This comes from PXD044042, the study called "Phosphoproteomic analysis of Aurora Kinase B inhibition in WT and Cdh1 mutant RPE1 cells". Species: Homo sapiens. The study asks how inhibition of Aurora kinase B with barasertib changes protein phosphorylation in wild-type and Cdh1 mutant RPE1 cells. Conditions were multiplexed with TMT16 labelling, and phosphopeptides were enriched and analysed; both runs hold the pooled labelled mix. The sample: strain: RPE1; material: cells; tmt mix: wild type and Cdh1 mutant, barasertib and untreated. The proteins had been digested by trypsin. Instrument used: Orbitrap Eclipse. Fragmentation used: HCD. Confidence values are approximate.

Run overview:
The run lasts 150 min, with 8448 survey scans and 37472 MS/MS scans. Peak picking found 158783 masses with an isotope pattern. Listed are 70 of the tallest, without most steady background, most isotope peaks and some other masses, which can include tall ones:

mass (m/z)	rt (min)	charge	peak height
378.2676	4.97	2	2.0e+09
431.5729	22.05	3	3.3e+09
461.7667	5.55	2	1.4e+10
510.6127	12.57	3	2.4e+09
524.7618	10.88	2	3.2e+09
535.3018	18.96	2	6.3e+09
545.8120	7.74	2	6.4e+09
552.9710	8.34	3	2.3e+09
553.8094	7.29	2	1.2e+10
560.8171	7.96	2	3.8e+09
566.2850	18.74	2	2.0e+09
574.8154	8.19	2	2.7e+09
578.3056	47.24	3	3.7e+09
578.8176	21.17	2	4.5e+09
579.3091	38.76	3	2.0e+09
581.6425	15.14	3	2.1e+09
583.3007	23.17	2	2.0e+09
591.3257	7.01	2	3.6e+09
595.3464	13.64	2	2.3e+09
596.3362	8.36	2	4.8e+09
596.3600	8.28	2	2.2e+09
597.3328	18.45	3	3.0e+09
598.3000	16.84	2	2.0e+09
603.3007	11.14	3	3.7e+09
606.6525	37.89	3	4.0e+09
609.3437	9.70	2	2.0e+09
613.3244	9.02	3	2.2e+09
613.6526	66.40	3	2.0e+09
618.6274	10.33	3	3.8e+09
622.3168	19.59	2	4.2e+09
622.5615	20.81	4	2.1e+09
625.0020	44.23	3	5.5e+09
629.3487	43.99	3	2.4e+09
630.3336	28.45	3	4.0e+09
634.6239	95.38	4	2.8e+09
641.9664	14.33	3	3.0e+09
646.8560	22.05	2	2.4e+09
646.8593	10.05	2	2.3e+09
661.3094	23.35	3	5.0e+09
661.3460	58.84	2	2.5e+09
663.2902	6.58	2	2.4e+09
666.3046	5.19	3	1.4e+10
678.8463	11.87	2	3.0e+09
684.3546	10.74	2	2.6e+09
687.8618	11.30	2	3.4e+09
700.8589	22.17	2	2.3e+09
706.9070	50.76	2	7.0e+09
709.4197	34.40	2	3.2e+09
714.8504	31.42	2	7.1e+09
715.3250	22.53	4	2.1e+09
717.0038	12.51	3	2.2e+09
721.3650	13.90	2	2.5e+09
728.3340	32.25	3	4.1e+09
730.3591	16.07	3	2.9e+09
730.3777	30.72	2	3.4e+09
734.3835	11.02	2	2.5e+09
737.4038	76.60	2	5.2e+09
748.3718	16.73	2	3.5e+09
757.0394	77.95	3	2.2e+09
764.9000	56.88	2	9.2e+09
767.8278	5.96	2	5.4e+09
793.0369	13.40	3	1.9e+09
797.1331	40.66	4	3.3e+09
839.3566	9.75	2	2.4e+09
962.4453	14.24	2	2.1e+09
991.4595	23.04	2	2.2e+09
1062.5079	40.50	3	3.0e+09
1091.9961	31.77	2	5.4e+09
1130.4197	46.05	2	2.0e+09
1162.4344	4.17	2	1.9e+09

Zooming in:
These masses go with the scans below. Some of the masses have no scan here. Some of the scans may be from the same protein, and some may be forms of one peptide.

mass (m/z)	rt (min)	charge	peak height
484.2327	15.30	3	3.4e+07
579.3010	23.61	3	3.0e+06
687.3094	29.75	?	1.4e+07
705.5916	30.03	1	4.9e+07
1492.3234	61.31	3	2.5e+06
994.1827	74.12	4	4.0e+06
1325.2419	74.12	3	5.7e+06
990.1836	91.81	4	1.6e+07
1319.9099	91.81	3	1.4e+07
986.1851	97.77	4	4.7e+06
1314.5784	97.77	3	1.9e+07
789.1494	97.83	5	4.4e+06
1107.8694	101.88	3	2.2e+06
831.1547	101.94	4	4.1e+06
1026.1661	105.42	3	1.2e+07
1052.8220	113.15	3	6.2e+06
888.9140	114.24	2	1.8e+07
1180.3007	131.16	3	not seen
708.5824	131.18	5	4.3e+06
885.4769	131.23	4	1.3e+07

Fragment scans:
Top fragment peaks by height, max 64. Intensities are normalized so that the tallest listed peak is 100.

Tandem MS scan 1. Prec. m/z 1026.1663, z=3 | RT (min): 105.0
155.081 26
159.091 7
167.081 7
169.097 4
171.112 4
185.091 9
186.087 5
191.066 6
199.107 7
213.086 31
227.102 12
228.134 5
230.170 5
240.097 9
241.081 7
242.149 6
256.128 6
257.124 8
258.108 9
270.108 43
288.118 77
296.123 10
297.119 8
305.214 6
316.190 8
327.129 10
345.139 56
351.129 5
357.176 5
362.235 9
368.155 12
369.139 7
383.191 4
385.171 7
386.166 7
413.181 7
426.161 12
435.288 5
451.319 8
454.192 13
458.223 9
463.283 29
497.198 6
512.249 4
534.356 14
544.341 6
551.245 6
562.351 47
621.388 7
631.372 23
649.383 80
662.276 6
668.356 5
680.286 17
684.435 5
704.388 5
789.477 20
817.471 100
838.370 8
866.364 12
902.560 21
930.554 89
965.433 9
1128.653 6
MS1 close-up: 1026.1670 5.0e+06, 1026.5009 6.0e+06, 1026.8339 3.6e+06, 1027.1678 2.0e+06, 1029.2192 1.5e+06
Fragment ions: 191.066 is y2 +DG, 288.118 is y3 +P, 345.139 is y4 +G, 458.223 is y5 +L, 362.235 is b1 +[+304.2071]-G, 463.283 is b2 +T, 562.351 is b3 +V, 649.383 is b4 +S, 817.471 is b6 +PA, 930.554 is b7 +L, 1128.653 is b9 +PT, 270.108 is y3-H2O, 327.129 is y4-H2O, 544.341 is b3-H2O, 631.372 is b4-H2O, 435.288 is a2, 534.356 is a3, 621.388 is a4, 789.477 is a6, 902.560 is a7, 155.081 is GP internal, 167.081 is SP-H2O internal, 169.097 is PA internal, 171.112 is LG internal, 185.091 is SP internal, 186.087 is QG internal, 199.107 is PT internal, 213.086 is PD internal, 227.102 is PE internal, 228.134 is VQ internal, 240.097 is QE-H2O internal, 242.149 is GAL internal, 256.128 is SPA internal, 257.124 is QGA internal, 258.108 is QE internal, 357.176 is VQE internal, 368.155 is QEQ-H2O internal, 383.191 is LGPD internal, 385.171 is PTGE internal, 386.166 is QEQ internal, 413.181 is PEW internal, 512.249 is PEWV internal, 159.091 is Imm-W, 305.214 is tag ion
Proposed peptide: [+304.2071]-GTVSPALPTGES[+79.9663]PEWVQEQGALLGPDG (prob. 90%)

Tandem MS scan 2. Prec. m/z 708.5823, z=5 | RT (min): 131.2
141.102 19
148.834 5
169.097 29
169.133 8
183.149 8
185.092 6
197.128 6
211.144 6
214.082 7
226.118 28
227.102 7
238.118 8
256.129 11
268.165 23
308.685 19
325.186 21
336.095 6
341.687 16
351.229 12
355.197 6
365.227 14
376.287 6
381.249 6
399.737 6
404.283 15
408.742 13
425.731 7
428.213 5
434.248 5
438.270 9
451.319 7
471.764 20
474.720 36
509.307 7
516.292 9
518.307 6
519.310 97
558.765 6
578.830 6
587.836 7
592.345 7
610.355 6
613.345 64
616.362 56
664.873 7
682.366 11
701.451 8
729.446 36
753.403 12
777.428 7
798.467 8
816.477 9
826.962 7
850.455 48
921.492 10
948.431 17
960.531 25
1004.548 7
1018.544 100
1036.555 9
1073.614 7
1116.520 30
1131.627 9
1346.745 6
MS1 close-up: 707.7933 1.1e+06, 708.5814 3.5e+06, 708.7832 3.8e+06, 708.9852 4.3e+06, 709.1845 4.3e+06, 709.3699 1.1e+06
Fragment ions: 516.292 is y4, 613.345 is y5 +P, 948.431 is y8 +PAS[+79.9663], 474.720 is y8²⁺, 1116.520 is y10 +PA, 558.765 is y10²⁺, 404.283 is b1 +[+304.2071]-V, 519.310 is b2 +D, 616.362 is b3 +P, 729.446 is b4 +I, 816.477 is b5 +S, 960.531 is b7 +SG, 1073.614 is b8 +L, 1346.745 is b11 +TAT, 682.366 is y6-H3PO4, 341.687 is y6-H3PO4²⁺, 753.403 is y7-H3PO4, 850.455 is y8-H3PO4, 425.731 is y8-H3PO4²⁺, 921.492 is y9-H3PO4, 1018.544 is y10-H3PO4, 1131.627 is y11-H3PO4, 798.467 is b5-H2O, 376.287 is a1, 701.451 is a4, 141.102 is PA-CO internal, 169.097 is PA internal, 183.149 is PI-CO internal, 185.092 is SP internal, 211.144 is PI internal, 226.118 is PQ internal, 238.118 is SPA-H2O internal, 256.129 is SPA internal, 268.165 is PAV internal, 325.186 is PQV internal, 336.095 is PAS[+79.9663] internal, 355.197 is SPAV internal, 381.249 is PAVL internal, 438.270 is PQVL internal, 509.307 is PQVLA internal, 610.355 is PQVLAT internal
Proposed peptide: [+304.2071]-VDPISSGLTATPQVLATSPAVLPAPAS[+79.9663]PPRPF (prob. 99%)

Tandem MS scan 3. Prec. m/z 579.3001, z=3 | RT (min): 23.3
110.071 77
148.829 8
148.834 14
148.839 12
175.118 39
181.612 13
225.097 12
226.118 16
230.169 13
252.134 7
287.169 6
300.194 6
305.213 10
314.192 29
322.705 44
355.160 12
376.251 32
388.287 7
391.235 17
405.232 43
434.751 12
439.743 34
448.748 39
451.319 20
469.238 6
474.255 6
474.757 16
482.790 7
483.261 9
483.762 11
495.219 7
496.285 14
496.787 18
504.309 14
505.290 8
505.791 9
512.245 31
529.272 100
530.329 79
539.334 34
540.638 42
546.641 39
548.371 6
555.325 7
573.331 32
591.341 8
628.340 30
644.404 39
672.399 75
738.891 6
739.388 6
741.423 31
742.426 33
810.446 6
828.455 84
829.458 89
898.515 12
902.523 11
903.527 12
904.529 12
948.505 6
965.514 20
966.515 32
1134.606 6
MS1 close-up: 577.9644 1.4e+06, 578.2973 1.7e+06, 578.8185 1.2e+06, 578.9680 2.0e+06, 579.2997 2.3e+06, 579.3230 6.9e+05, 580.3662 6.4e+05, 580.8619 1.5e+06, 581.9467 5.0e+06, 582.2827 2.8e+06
Fragment ions: 175.118 is y1 +R, 529.272 is y4 +PQE, 628.340 is y5 +V, 741.423 is y6 +L, 828.455 is y7 +S, 965.514 is y8 +H, 483.261 is y8²⁺, 376.251 is b1 +[+304.2071]-A, 504.309 is b2 +Q, 512.245 is y4-NH3, 810.446 is y7-H2O, 474.255 is y8-H2O²⁺, 573.331 is b3-H3PO4, 672.399 is b4-H3PO4, 405.232 is b5-H3PO4²⁺, 448.748 is b6-H3PO4²⁺, 505.290 is b7-H3PO4²⁺, 225.097 is HS internal, 226.118 is PQ internal, 355.160 is PQE internal, 110.071 is Imm-H, 305.213 is tag ion, 474.757 is y8-H2O²⁺ iso1, 483.762 is y8²⁺ iso1, 505.791 is b7-H3PO4²⁺ iso1, 742.426 is y6 iso1, 829.458 is y7 iso1, 966.515 is y8 iso1
Proposed peptide: [+304.2071]-AQS[+79.9663]VHSLVPQER isolated at M+1 (prob. 99%)

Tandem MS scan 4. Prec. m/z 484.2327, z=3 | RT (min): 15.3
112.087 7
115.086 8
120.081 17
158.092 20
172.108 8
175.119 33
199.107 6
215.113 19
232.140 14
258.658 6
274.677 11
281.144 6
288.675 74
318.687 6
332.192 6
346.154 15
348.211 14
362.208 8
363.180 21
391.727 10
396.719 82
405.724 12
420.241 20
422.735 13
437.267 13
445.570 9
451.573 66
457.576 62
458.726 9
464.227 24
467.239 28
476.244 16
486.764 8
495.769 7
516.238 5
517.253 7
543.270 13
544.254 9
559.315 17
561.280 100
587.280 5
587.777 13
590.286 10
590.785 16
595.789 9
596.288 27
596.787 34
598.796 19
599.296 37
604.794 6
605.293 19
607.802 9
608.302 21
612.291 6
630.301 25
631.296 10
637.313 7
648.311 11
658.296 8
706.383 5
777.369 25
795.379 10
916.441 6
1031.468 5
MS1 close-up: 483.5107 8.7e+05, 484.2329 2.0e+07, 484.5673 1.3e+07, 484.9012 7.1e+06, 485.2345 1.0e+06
Fragment ions: 175.119 is y1 +R, 232.140 is y2 +G, 363.180 is y3 +M, 464.227 is y4 +T, 561.280 is y5 +P, 281.144 is y5²⁺, 420.241 is b1 +[+304.2071]-D, 288.675 is b2²⁺ +R, 362.208 is b3²⁺ +F, 158.092 is y1-NH3, 215.113 is y2-NH3, 346.154 is y3-NH3, 543.270 is y5-H2O, 544.254 is y5-NH3, 630.301 is y6-H3PO4, 777.369 is y7-H3PO4, 467.239 is y8-H3PO4²⁺, 559.315 is b2-NH3, 706.383 is b3-NH3, 396.719 is b4-H3PO4²⁺, 495.769 is b6-H3PO4²⁺, 451.573 is p-H3PO4³⁺, 199.107 is PT internal, 112.087 is Imm-R-NH3, 120.081 is Imm-F
Proposed peptide: [+304.2071]-DRFS[+79.9663]PTMGR (prob. 99%)

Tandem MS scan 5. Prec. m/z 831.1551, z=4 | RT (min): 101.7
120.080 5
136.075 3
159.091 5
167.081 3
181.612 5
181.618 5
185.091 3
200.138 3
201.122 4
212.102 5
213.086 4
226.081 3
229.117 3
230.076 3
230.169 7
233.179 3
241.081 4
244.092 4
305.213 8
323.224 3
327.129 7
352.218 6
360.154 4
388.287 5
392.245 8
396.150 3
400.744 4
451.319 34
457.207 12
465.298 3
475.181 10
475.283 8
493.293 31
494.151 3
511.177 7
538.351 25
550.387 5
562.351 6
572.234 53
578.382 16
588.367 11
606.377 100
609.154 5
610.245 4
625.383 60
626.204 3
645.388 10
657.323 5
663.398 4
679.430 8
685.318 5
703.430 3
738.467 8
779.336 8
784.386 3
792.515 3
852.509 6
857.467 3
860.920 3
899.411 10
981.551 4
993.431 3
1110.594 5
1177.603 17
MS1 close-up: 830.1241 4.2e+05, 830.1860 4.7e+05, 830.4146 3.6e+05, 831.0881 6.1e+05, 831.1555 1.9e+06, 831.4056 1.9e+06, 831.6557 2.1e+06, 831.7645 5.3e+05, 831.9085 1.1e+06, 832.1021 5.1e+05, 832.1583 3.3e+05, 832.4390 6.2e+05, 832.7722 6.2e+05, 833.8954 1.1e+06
Fragment ions: 451.319 is y1 +K[+304.2071], 538.351 is y2 +S, 625.383 is y3 +S, 738.467 is y4 +I, 852.509 is y5 +N, 981.551 is y6 +E, 1110.594 is y7 +E, 392.245 is b1 +[+304.2071]-S, 493.293 is b2 +T, 606.377 is b3 +L, 703.430 is b4 +P, 1177.603 is b8, 475.283 is b2-H2O, 588.367 is b3-H2O, 465.298 is a2, 578.382 is a3, 185.091 is DP-CO internal, 201.122 is IS internal, 212.102 is PN internal, 213.086 is DP internal, 226.081 is EN-H2O internal, 229.117 is DI internal, 230.076 is ND internal, 244.092 is EN internal, 327.129 is DPN internal, 360.154 is PFD internal, 457.207 is PPFD internal, 475.181 is PFDD internal, 572.234 is PPFDD internal, 609.154 is PNDS[+79.9663]D internal, 685.318 is PPFDDI internal, 120.080 is Imm-F, 305.213 is tag ion
Proposed peptide: [+304.2071]-STLPPFDDIVDPNDS[+79.9663]DVEENISSK[+304.2071] (prob. 99%)

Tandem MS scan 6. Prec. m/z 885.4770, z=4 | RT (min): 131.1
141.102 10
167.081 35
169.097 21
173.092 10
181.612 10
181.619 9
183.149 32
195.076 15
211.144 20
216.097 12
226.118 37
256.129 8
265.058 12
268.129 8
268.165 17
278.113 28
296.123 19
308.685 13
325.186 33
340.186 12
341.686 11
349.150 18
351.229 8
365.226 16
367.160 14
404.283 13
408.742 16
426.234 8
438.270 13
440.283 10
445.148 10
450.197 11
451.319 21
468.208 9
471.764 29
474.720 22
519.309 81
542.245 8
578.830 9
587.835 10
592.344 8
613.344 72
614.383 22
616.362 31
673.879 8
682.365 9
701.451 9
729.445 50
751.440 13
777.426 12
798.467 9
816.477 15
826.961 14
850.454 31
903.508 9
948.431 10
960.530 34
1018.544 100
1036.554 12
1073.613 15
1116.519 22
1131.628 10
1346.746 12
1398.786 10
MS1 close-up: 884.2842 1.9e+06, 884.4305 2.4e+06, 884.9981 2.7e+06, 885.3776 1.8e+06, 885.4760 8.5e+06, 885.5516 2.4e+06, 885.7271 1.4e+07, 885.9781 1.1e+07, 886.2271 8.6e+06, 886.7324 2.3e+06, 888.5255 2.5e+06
The same neutral mass as scan 2, at another charge and at about the same time. The peaks in common include scan 2's b5, b7, b8, b11, y5, y8, y8²⁺ and y10.
Fragment ions: 613.344 is y5, 948.431 is y8 +PAS[+79.9663], 474.720 is y8²⁺, 1116.519 is y10 +PA, 404.283 is b1 +[+304.2071]-V, 519.309 is b2 +D, 616.362 is b3 +P, 729.445 is b4 +I, 816.477 is b5 +S, 903.508 is b6 +S, 960.530 is b7 +G, 1073.613 is b8 +L, 1346.746 is b11 +TAT, 682.365 is y6-H3PO4, 341.686 is y6-H3PO4²⁺, 850.454 is y8-H3PO4, 1018.544 is y10-H3PO4, 1131.628 is y11-H3PO4, 1398.786 is y14-H3PO4, 798.467 is b5-H2O, 701.451 is a4, 141.102 is PA-CO internal, 169.097 is PA internal, 173.092 is TA internal, 183.149 is PI-CO internal, 211.144 is PI internal, 226.118 is PQ internal, 256.129 is SPA internal, 265.058 is S[+79.9663]P internal, 268.165 is PAV internal, 325.186 is PQV internal, 426.234 is TPQV internal, 438.270 is PQVL internal
Proposed peptide: [+304.2071]-VDPISSGLTATPQVLATSPAVLPAPAS[+79.9663]PPRPF (prob. 90%)

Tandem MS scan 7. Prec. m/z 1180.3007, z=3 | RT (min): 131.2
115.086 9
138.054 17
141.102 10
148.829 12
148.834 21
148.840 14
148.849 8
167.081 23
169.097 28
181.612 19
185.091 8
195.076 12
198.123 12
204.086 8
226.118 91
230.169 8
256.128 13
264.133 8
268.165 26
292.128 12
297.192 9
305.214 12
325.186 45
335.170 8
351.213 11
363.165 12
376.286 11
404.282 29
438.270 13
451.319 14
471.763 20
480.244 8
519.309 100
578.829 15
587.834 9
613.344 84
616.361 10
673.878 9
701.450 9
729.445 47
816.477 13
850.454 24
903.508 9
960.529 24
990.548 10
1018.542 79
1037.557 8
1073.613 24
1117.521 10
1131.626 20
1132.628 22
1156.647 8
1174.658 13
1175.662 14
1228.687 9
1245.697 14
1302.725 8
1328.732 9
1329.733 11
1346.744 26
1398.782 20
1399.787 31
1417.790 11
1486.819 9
The same neutral mass as scan 6, at another charge and at about the same time. Recurring here: that scan's b3, b4, b5, b6, b7, b8, b11 and y5.
Fragment ions: 613.344 is y5, 404.282 is b1 +[+304.2071]-V, 519.309 is b2 +D, 616.361 is b3 +P, 729.445 is b4 +I, 816.477 is b5 +S, 903.508 is b6 +S, 960.529 is b7 +G, 1073.613 is b8 +L, 1174.658 is b9 +T, 1245.697 is b10 +A, 1346.744 is b11 +T, 850.454 is y8-H3PO4, 1018.542 is y10-H3PO4, 1131.626 is y11-H3PO4, 1398.782 is y14-H3PO4, 1156.647 is b9-H2O, 1328.732 is b11-H2O, 376.286 is a1, 701.450 is a4, 141.102 is PA-CO internal, 167.081 is SP-H2O internal, 169.097 is PA internal, 185.091 is SP internal, 198.123 is PQ-CO internal, 226.118 is PQ internal, 256.128 is SPA internal, 268.165 is PAV internal, 325.186 is PQV internal, 351.213 is PPR internal, 438.270 is PQVL internal, 305.214 is tag ion, 1132.628 is y11-H3PO4 iso1, 1175.662 is b9 iso1, 1329.733 is b11-H2O iso1, 1399.787 is y14-H3PO4 iso1
Proposed peptide: [+304.2071]-VDPISSGLTATPQVLATSPAVLPAPAS[+79.9663]PPRPF (prob. 99%)

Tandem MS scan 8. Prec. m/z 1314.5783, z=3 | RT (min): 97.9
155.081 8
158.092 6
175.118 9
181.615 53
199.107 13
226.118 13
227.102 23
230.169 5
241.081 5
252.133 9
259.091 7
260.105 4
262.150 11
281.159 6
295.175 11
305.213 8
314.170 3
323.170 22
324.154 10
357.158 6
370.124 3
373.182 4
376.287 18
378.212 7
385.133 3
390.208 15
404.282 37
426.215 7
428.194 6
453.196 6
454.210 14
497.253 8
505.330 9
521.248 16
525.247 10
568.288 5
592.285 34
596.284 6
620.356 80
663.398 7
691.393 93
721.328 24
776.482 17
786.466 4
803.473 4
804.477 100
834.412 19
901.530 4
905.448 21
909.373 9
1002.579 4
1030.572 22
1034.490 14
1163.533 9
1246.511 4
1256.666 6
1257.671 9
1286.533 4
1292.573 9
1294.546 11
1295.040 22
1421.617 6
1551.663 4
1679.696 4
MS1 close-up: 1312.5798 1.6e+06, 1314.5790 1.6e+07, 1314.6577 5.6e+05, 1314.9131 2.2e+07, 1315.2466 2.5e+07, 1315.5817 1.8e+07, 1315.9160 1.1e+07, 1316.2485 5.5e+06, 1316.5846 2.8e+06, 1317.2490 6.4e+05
Fragment ions: 175.118 is y1 +R, 262.150 is y2 +S, 390.208 is y3 +Q, 521.248 is y4 +M, 592.285 is y5 +A, 721.328 is y6 +E, 834.412 is y7 +L, 905.448 is y8 +A, 1034.490 is y9 +E, 1163.533 is y10 +E, 1292.573 is y11 +E, 1421.617 is y12 +E, 1679.696 is y14 +EE, 404.282 is b1 +[+304.2071]-V, 505.330 is b2 +T, 620.356 is b3 +D, 691.393 is b4 +A, 804.477 is b5 +L, 901.530 is b6 +P, 1030.572 is b7 +E, 1256.666 is b9 +PE, 158.092 is y1-NH3, 373.182 is y3-NH3, 1294.546 is y24-H3PO4²⁺, 786.466 is b5-H2O, 376.287 is a1, 663.398 is a4, 776.482 is a5, 1002.579 is a7, 155.081 is PG internal, 199.107 is PE-CO internal, 226.118 is PGA internal, 227.102 is PE internal, 241.081 is EE-H2O internal, 252.133 is PPG internal, 259.091 is EE internal, 260.105 is MQ internal, 314.170 is EAL internal, 323.170 is PPGA internal, 324.154 is PEP internal, 357.158 is PGAM internal, 428.194 is PGAMA internal, 453.196 is PEPE internal, 454.210 is PPGAM internal, 525.247 is PPGAMA internal, 305.213 is tag ion, 1257.671 is b9 iso1, 1295.040 is y24-H3PO4²⁺ iso1
Proposed peptide: [+304.2071]-VTDALPEPEPPGAMAAS[+79.9663]EDEEEEEEALEAMQSR (prob. 99%)

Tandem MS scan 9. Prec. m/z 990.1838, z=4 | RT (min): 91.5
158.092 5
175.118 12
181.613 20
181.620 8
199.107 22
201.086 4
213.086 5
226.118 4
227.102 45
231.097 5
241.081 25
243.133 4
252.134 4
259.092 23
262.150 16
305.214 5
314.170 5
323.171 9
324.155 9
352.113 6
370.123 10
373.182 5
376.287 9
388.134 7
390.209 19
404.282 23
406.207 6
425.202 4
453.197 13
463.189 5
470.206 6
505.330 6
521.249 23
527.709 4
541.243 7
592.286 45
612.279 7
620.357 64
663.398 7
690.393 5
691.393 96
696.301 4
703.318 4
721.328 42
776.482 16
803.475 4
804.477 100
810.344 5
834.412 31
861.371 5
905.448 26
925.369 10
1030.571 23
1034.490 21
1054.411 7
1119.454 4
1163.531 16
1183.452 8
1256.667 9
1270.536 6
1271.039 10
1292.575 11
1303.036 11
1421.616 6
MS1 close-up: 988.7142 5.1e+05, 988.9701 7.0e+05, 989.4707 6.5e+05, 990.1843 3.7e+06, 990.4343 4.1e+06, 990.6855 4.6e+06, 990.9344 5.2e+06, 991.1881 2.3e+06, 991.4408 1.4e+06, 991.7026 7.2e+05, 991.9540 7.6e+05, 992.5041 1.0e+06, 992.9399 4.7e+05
Against scan 8, this peptide measures about 15.99 Da heavier. Shared peaks include that scan's y5, y6, y7, y8, y9, y10, y11 and y12.
Fragment ions: 175.118 is y1 +R, 262.150 is y2 +S, 390.209 is y3 +Q, 521.249 is y4 +M, 592.286 is y5 +A, 721.328 is y6 +E, 834.412 is y7 +L, 905.448 is y8 +A, 1034.490 is y9 +E, 1163.531 is y10 +E, 1292.575 is y11 +E, 1421.616 is y12 +E, 404.282 is b1 +[+304.2071]-V, 505.330 is b2 +T, 620.357 is b3 +D, 691.393 is b4 +A, 804.477 is b5 +L, 1030.571 is b7 +PE, 1256.667 is b9 +PE, 158.092 is y1-NH3, 373.182 is y3-NH3, 703.318 is y6-H2O, 376.287 is a1, 663.398 is a4, 776.482 is a5, 199.107 is PE-CO internal, 201.086 is EA internal, 226.118 is PGA internal, 227.102 is PE internal, 231.097 is EE-CO internal, 241.081 is EE-H2O internal, 243.133 is LE internal, 252.134 is PPG internal, 259.092 is EE internal, 314.170 is EAL internal, 323.171 is PPGA internal, 324.155 is PEP internal, 370.123 is EEE-H2O internal, 388.134 is EEE internal, 453.197 is PEPE internal, 470.206 is PPGAM[+15.9949] internal, 541.243 is PPGAM[+15.9949]A internal, 305.214 is tag ion
Proposed peptide: [+304.2071]-VTDALPEPEPPGAM[+15.9949]AAS[+79.9663]EDEEEEEEALEAMQSR (prob. 99%)

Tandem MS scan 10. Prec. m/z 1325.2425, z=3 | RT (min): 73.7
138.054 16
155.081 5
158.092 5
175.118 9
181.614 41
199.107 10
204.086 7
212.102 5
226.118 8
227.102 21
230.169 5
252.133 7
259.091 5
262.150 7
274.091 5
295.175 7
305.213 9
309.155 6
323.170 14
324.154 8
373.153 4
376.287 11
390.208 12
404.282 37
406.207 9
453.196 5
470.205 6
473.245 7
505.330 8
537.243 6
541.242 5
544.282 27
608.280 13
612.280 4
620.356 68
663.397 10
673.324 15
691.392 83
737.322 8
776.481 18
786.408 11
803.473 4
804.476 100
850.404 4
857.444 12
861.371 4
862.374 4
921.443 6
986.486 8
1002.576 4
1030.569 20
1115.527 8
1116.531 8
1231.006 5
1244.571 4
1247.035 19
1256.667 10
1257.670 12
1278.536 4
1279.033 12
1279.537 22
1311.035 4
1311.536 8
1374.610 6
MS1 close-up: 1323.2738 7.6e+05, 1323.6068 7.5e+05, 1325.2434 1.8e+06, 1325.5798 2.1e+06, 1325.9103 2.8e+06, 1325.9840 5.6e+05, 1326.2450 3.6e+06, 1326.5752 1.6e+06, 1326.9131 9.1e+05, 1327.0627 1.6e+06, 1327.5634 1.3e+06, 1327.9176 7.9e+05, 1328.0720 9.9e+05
Relative to scan 9, the neutral mass is about 16.00 Da heavier. Shared peaks include that scan's b3, b4, b5, b7, b9, y1, y2 and y3. Shifted by that mass: scan 9's y4 to 537.243, y5 to 608.280, y6 to 737.322, y7 to 850.404, y8 to 921.443.
Fragment ions: 175.118 is y1 +R, 262.150 is y2 +S, 390.208 is y3 +Q, 537.243 is y4 +M[+15.9949], 608.280 is y5 +A, 737.322 is y6 +E, 850.404 is y7 +L, 921.443 is y8 +A, 404.282 is b1 +[+304.2071]-V, 505.330 is b2 +T, 620.356 is b3 +D, 691.392 is b4 +A, 804.476 is b5 +L, 1030.569 is b7 +PE, 1256.667 is b9 +PE, 158.092 is y1-NH3, 473.245 is y4-CH4SO, 544.282 is y5-CH4SO, 673.324 is y6-CH4SO, 786.408 is y7-CH4SO, 857.444 is y8-CH4SO, 986.486 is y9-CH4SO, 1115.527 is y10-CH4SO, 1244.571 is y11-CH4SO, 376.287 is a1, 663.397 is a4, 776.481 is a5, 1002.576 is a7, 155.081 is PG internal, 199.107 is PE-CO internal, 226.118 is PGA internal, 227.102 is PE internal, 252.133 is PPG internal, 259.091 is EE internal, 323.170 is PPGA internal, 324.154 is PEP internal, 373.153 is PGAM[+15.9949] internal, 453.196 is PEPE internal, 470.205 is PPGAM[+15.9949] internal, 541.242 is PPGAM[+15.9949]A internal, 305.213 is tag ion, 1116.531 is y10-CH4SO iso1, 1257.670 is b9 iso1
Proposed peptide: [+304.2071]-VTDALPEPEPPGAM[+15.9949]AAS[+79.9663]EDEEEEEEALEAM[+15.9949]QSR (prob. 90%)

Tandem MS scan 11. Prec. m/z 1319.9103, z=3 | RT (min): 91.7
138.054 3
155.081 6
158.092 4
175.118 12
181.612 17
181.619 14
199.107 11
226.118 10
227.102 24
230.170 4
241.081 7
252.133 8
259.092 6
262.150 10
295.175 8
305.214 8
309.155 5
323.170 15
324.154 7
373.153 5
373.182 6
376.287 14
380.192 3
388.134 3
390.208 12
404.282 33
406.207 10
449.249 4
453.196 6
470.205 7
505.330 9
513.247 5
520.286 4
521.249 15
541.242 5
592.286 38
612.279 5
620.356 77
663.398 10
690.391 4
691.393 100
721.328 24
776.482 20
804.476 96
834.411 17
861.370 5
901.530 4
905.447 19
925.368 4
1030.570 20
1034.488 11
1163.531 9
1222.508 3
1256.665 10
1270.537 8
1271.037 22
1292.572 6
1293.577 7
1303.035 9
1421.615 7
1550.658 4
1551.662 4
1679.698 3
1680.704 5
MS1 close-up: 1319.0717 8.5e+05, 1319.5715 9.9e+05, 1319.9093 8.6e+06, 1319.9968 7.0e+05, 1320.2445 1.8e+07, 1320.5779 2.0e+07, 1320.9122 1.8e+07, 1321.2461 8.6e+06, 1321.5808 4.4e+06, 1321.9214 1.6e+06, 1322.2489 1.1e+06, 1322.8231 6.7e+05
The same neutral mass as scan 9, at another charge and at about the same time. Recurring here: scan 9's y5, y6, y7, y8, y9, y10, y11 and y12.
Fragment ions: 175.118 is y1 +R, 262.150 is y2 +S, 390.208 is y3 +Q, 521.249 is y4 +M, 592.286 is y5 +A, 721.328 is y6 +E, 834.411 is y7 +L, 905.447 is y8 +A, 1034.488 is y9 +E, 1163.531 is y10 +E, 1292.572 is y11 +E, 1421.615 is y12 +E, 1550.658 is y13 +E, 1679.698 is y14 +E, 404.282 is b1 +[+304.2071]-V, 505.330 is b2 +T, 620.356 is b3 +D, 691.393 is b4 +A, 804.476 is b5 +L, 901.530 is b6 +P, 1030.570 is b7 +E, 1256.665 is b9 +PE, 158.092 is y1-NH3, 373.182 is y3-NH3, 376.287 is a1, 663.398 is a4, 776.482 is a5, 155.081 is PG internal, 199.107 is PE-CO internal, 226.118 is PGA internal, 227.102 is PE internal, 241.081 is EE-H2O internal, 252.133 is PPG internal, 259.092 is EE internal, 323.170 is PPGA internal, 324.154 is PEP internal, 373.153 is PGAM[+15.9949] internal, 388.134 is EEE internal, 453.196 is PEPE internal, 470.205 is PPGAM[+15.9949] internal, 541.242 is PPGAM[+15.9949]A internal, 305.214 is tag ion, 1293.577 is y11 iso1, 1551.662 is y13 iso1, 1680.704 is y14 iso1
Proposed peptide: [+304.2071]-VTDALPEPEPPGAM[+15.9949]AAS[+79.9663]EDEEEEEEALEAMQSR (prob. 99%)

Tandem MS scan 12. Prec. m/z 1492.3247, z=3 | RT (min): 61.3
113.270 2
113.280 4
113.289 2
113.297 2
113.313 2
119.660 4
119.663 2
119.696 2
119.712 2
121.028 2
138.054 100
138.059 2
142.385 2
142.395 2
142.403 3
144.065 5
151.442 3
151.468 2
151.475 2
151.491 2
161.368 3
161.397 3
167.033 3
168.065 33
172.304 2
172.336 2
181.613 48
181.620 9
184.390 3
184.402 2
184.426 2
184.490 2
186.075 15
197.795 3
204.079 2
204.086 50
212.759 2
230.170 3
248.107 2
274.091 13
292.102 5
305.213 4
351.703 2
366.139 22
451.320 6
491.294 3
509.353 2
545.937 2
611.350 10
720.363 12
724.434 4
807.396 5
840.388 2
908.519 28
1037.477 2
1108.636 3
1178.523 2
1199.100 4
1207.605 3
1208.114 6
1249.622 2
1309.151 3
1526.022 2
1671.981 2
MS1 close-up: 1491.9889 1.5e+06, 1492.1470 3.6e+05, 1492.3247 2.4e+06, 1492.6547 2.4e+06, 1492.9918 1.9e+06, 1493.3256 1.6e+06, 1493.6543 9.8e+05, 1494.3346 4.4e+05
Fragment ions: 451.320 is y1 +K[+304.2071], 611.350 is y2 +C[+57.0215], 724.434 is y3 +I, 908.519 is y5 +PS, 1108.636 is y7 +SL, 491.294 is b1 +[+304.2071]-W, 720.363 is b3 +ND, 807.396 is b4 +S, 1178.523 is b7 +PC[+57.0215]N, 138.054 is ox HexNAc fragment, 144.065 is ox HexNAc fragment, 168.065 is ox HexNAc-2H2O, 186.075 is ox HexNAc-H2O, 204.086 is ox HexNAc, 366.139 is ox HexHexNAc, 1207.605 is Y0²⁺, 1309.151 is Y1²⁺, 305.213 is tag ion, 1208.114 is Y0²⁺ iso1
Proposed peptide: [+304.2071]-WNDSPC[+57.0215]NQSLPSIC[+57.0215]K[+304.2071] carrying about 2061 Da of N-glycan of unsettled composition (prob. 90%)

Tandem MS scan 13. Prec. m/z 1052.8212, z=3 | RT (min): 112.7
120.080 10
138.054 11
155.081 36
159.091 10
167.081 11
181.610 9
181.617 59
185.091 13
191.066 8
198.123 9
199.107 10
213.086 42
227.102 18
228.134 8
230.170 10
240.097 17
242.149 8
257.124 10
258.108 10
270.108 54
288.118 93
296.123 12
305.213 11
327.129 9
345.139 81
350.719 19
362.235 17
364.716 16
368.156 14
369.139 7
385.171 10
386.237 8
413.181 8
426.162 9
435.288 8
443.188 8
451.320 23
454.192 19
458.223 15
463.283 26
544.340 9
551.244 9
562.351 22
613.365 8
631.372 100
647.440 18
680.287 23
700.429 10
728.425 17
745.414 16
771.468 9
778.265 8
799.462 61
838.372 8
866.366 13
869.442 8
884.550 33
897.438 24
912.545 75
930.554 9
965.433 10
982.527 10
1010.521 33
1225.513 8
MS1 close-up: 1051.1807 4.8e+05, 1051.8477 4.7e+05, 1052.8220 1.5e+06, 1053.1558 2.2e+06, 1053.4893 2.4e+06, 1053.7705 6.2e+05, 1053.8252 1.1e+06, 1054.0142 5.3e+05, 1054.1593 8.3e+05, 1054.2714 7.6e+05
Relative to scan 1, the neutral mass is about 79.96 Da heavier. Shared peaks include scan 1's b1, b2, b3, y2, y3, y4 and y5. Shifted by that mass: that scan's b6 to 897.438, b7 to 1010.521.
Fragment ions: 191.066 is y2 +DG, 288.118 is y3 +P, 345.139 is y4 +G, 458.223 is y5 +L, 362.235 is b1 +[+304.2071]-G, 463.283 is b2 +T, 562.351 is b3 +V, 897.438 is b6 +S[+79.9663]PA, 1010.521 is b7 +L, 270.108 is y3-H2O, 327.129 is y4-H2O, 544.340 is b3-H2O, 631.372 is b4-H3PO4, 728.425 is b5-H3PO4, 799.462 is b6-H3PO4, 912.545 is b7-H3PO4, 435.288 is a2, 869.442 is a6, 982.527 is a7, 155.081 is GP internal, 185.091 is PD-CO internal, 199.107 is PT internal, 213.086 is PD internal, 227.102 is PE internal, 228.134 is VQ internal, 240.097 is QE-H2O internal, 242.149 is GAL internal, 257.124 is QGA internal, 258.108 is QE internal, 385.171 is PTGE internal, 413.181 is PEW internal, 443.188 is QEQG internal, 159.091 is Imm-W, 305.213 is tag ion
Proposed peptide: [+304.2071]-GTVS[+79.9663]PALPTGES[+79.9663]PEWVQEQGALLGPDG (prob. 85%) or none of these (prob. 15%)

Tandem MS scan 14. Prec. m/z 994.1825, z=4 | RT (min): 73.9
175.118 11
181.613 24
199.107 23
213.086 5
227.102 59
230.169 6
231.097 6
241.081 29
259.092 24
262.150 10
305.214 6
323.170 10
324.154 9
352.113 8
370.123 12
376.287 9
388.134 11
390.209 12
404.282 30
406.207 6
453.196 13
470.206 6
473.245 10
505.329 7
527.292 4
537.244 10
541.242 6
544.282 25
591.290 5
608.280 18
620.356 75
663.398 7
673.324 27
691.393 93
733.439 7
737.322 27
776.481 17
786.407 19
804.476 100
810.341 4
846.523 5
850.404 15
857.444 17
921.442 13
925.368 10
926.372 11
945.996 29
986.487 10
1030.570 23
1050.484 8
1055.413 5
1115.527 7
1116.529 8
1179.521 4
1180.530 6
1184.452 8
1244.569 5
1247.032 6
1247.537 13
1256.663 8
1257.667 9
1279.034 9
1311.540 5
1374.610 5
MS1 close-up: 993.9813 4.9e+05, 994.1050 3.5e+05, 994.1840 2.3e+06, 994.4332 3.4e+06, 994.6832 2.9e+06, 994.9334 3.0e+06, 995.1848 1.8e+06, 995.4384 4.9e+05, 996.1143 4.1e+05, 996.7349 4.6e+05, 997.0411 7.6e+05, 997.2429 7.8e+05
Same neutral mass as scan 10, in a different charge state and at about the same time. Recurring here: that scan's y1, y2, y3, y4, y5, y6, y7 and y8.
Fragment ions: 175.118 is y1 +R, 262.150 is y2 +S, 390.209 is y3 +Q, 537.244 is y4 +M[+15.9949], 608.280 is y5 +A, 737.322 is y6 +E, 850.404 is y7 +L, 921.442 is y8 +A, 1050.484 is y9 +E, 1179.521 is y10 +E, 404.282 is b1 +[+304.2071]-V, 505.329 is b2 +T, 620.356 is b3 +D, 691.393 is b4 +A, 804.476 is b5 +L, 1030.570 is b7 +PE, 1256.663 is b9 +PE, 473.245 is y4-CH4SO, 544.282 is y5-CH4SO, 673.324 is y6-CH4SO, 786.407 is y7-CH4SO, 857.444 is y8-CH4SO, 986.487 is y9-CH4SO, 1115.527 is y10-CH4SO, 1244.569 is y11-CH4SO, 376.287 is a1, 663.398 is a4, 776.481 is a5, 199.107 is PE-CO internal, 227.102 is PE internal, 231.097 is EE-CO internal, 241.081 is EE-H2O internal, 259.092 is EE internal, 323.170 is PPGA internal, 324.154 is PEP internal, 370.123 is EEE-H2O internal, 388.134 is EEE internal, 453.196 is PEPE internal, 470.206 is PPGAM[+15.9949] internal, 541.242 is PPGAM[+15.9949]A internal, 305.214 is tag ion, 1116.529 is y10-CH4SO iso1, 1180.530 is y10 iso1, 1257.667 is b9 iso1
Proposed peptide: [+304.2071]-VTDALPEPEPPGAM[+15.9949]AAS[+79.9663]EDEEEEEEALEAM[+15.9949]QSR (prob. 99%)

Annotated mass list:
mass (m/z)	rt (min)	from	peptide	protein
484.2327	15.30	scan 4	[+304.2071]-DRFS[+79.9663]PTMGR	EIF4G2
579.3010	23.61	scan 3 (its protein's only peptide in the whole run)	[+304.2071]-AQS[+79.9663]VHSLVPQER isolated at M+1	MAPKBP1 (rests on one peptide)
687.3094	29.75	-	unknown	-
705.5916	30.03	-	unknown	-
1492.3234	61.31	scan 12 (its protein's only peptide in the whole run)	[+304.2071]-WNDSPC[+57.0215]NQSLPSIC[+57.0215]K[+304.2071], glycosylated (about 2061 Da of glycan, composition uncertain)	MRC2 (rests on one peptide)
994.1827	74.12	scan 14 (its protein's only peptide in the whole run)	[+304.2071]-VTDALPEPEPPGAM[+15.9949]AAS[+79.9663]EDEEEEEEALEAM[+15.9949]QSR	CHMP3 (rests on one peptide)
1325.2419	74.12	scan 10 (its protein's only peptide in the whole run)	[+304.2071]-VTDALPEPEPPGAM[+15.9949]AAS[+79.9663]EDEEEEEEALEAM[+15.9949]QSR	CHMP3 (rests on one peptide)
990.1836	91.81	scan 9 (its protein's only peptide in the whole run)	[+304.2071]-VTDALPEPEPPGAM[+15.9949]AAS[+79.9663]EDEEEEEEALEAMQSR	CHMP3 (rests on one peptide)
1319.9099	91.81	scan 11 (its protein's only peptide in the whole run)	[+304.2071]-VTDALPEPEPPGAM[+15.9949]AAS[+79.9663]EDEEEEEEALEAMQSR	CHMP3 (rests on one peptide)
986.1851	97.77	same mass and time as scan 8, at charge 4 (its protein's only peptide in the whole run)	[+304.2071]-VTDALPEPEPPGAMAAS[+79.9663]EDEEEEEEALEAMQSR	CHMP3 (rests on one peptide)
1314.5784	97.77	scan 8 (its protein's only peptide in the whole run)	[+304.2071]-VTDALPEPEPPGAMAAS[+79.9663]EDEEEEEEALEAMQSR	CHMP3 (rests on one peptide)
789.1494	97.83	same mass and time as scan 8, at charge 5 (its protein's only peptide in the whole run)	[+304.2071]-VTDALPEPEPPGAMAAS[+79.9663]EDEEEEEEALEAMQSR	CHMP3 (rests on one peptide)
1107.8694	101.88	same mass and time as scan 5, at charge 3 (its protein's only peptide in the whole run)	[+304.2071]-STLPPFDDIVDPNDS[+79.9663]DVEENISSK[+304.2071]	MLLT3 (rests on one peptide)
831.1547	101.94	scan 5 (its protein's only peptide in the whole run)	[+304.2071]-STLPPFDDIVDPNDS[+79.9663]DVEENISSK[+304.2071]	MLLT3 (rests on one peptide)
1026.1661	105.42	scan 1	[+304.2071]-GTVSPALPTGES[+79.9663]PEWVQEQGALLGPDG	ZNF358
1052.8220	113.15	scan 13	[+304.2071]-GTVS[+79.9663]PALPTGES[+79.9663]PEWVQEQGALLGPDG	ZNF358
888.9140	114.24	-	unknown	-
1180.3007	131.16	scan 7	[+304.2071]-VDPISSGLTATPQVLATSPAVLPAPAS[+79.9663]PPRPF	ZNF358
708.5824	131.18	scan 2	[+304.2071]-VDPISSGLTATPQVLATSPAVLPAPAS[+79.9663]PPRPF	ZNF358
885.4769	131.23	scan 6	[+304.2071]-VDPISSGLTATPQVLATSPAVLPAPAS[+79.9663]PPRPF	ZNF358

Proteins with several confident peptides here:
- Scans 1, 2, 6, 7 and 13: 2 peptides of Zinc finger protein 358 (ZNF358, Q9NW07). These scans cover residues 120-151 and 542-568 of its 568 residues.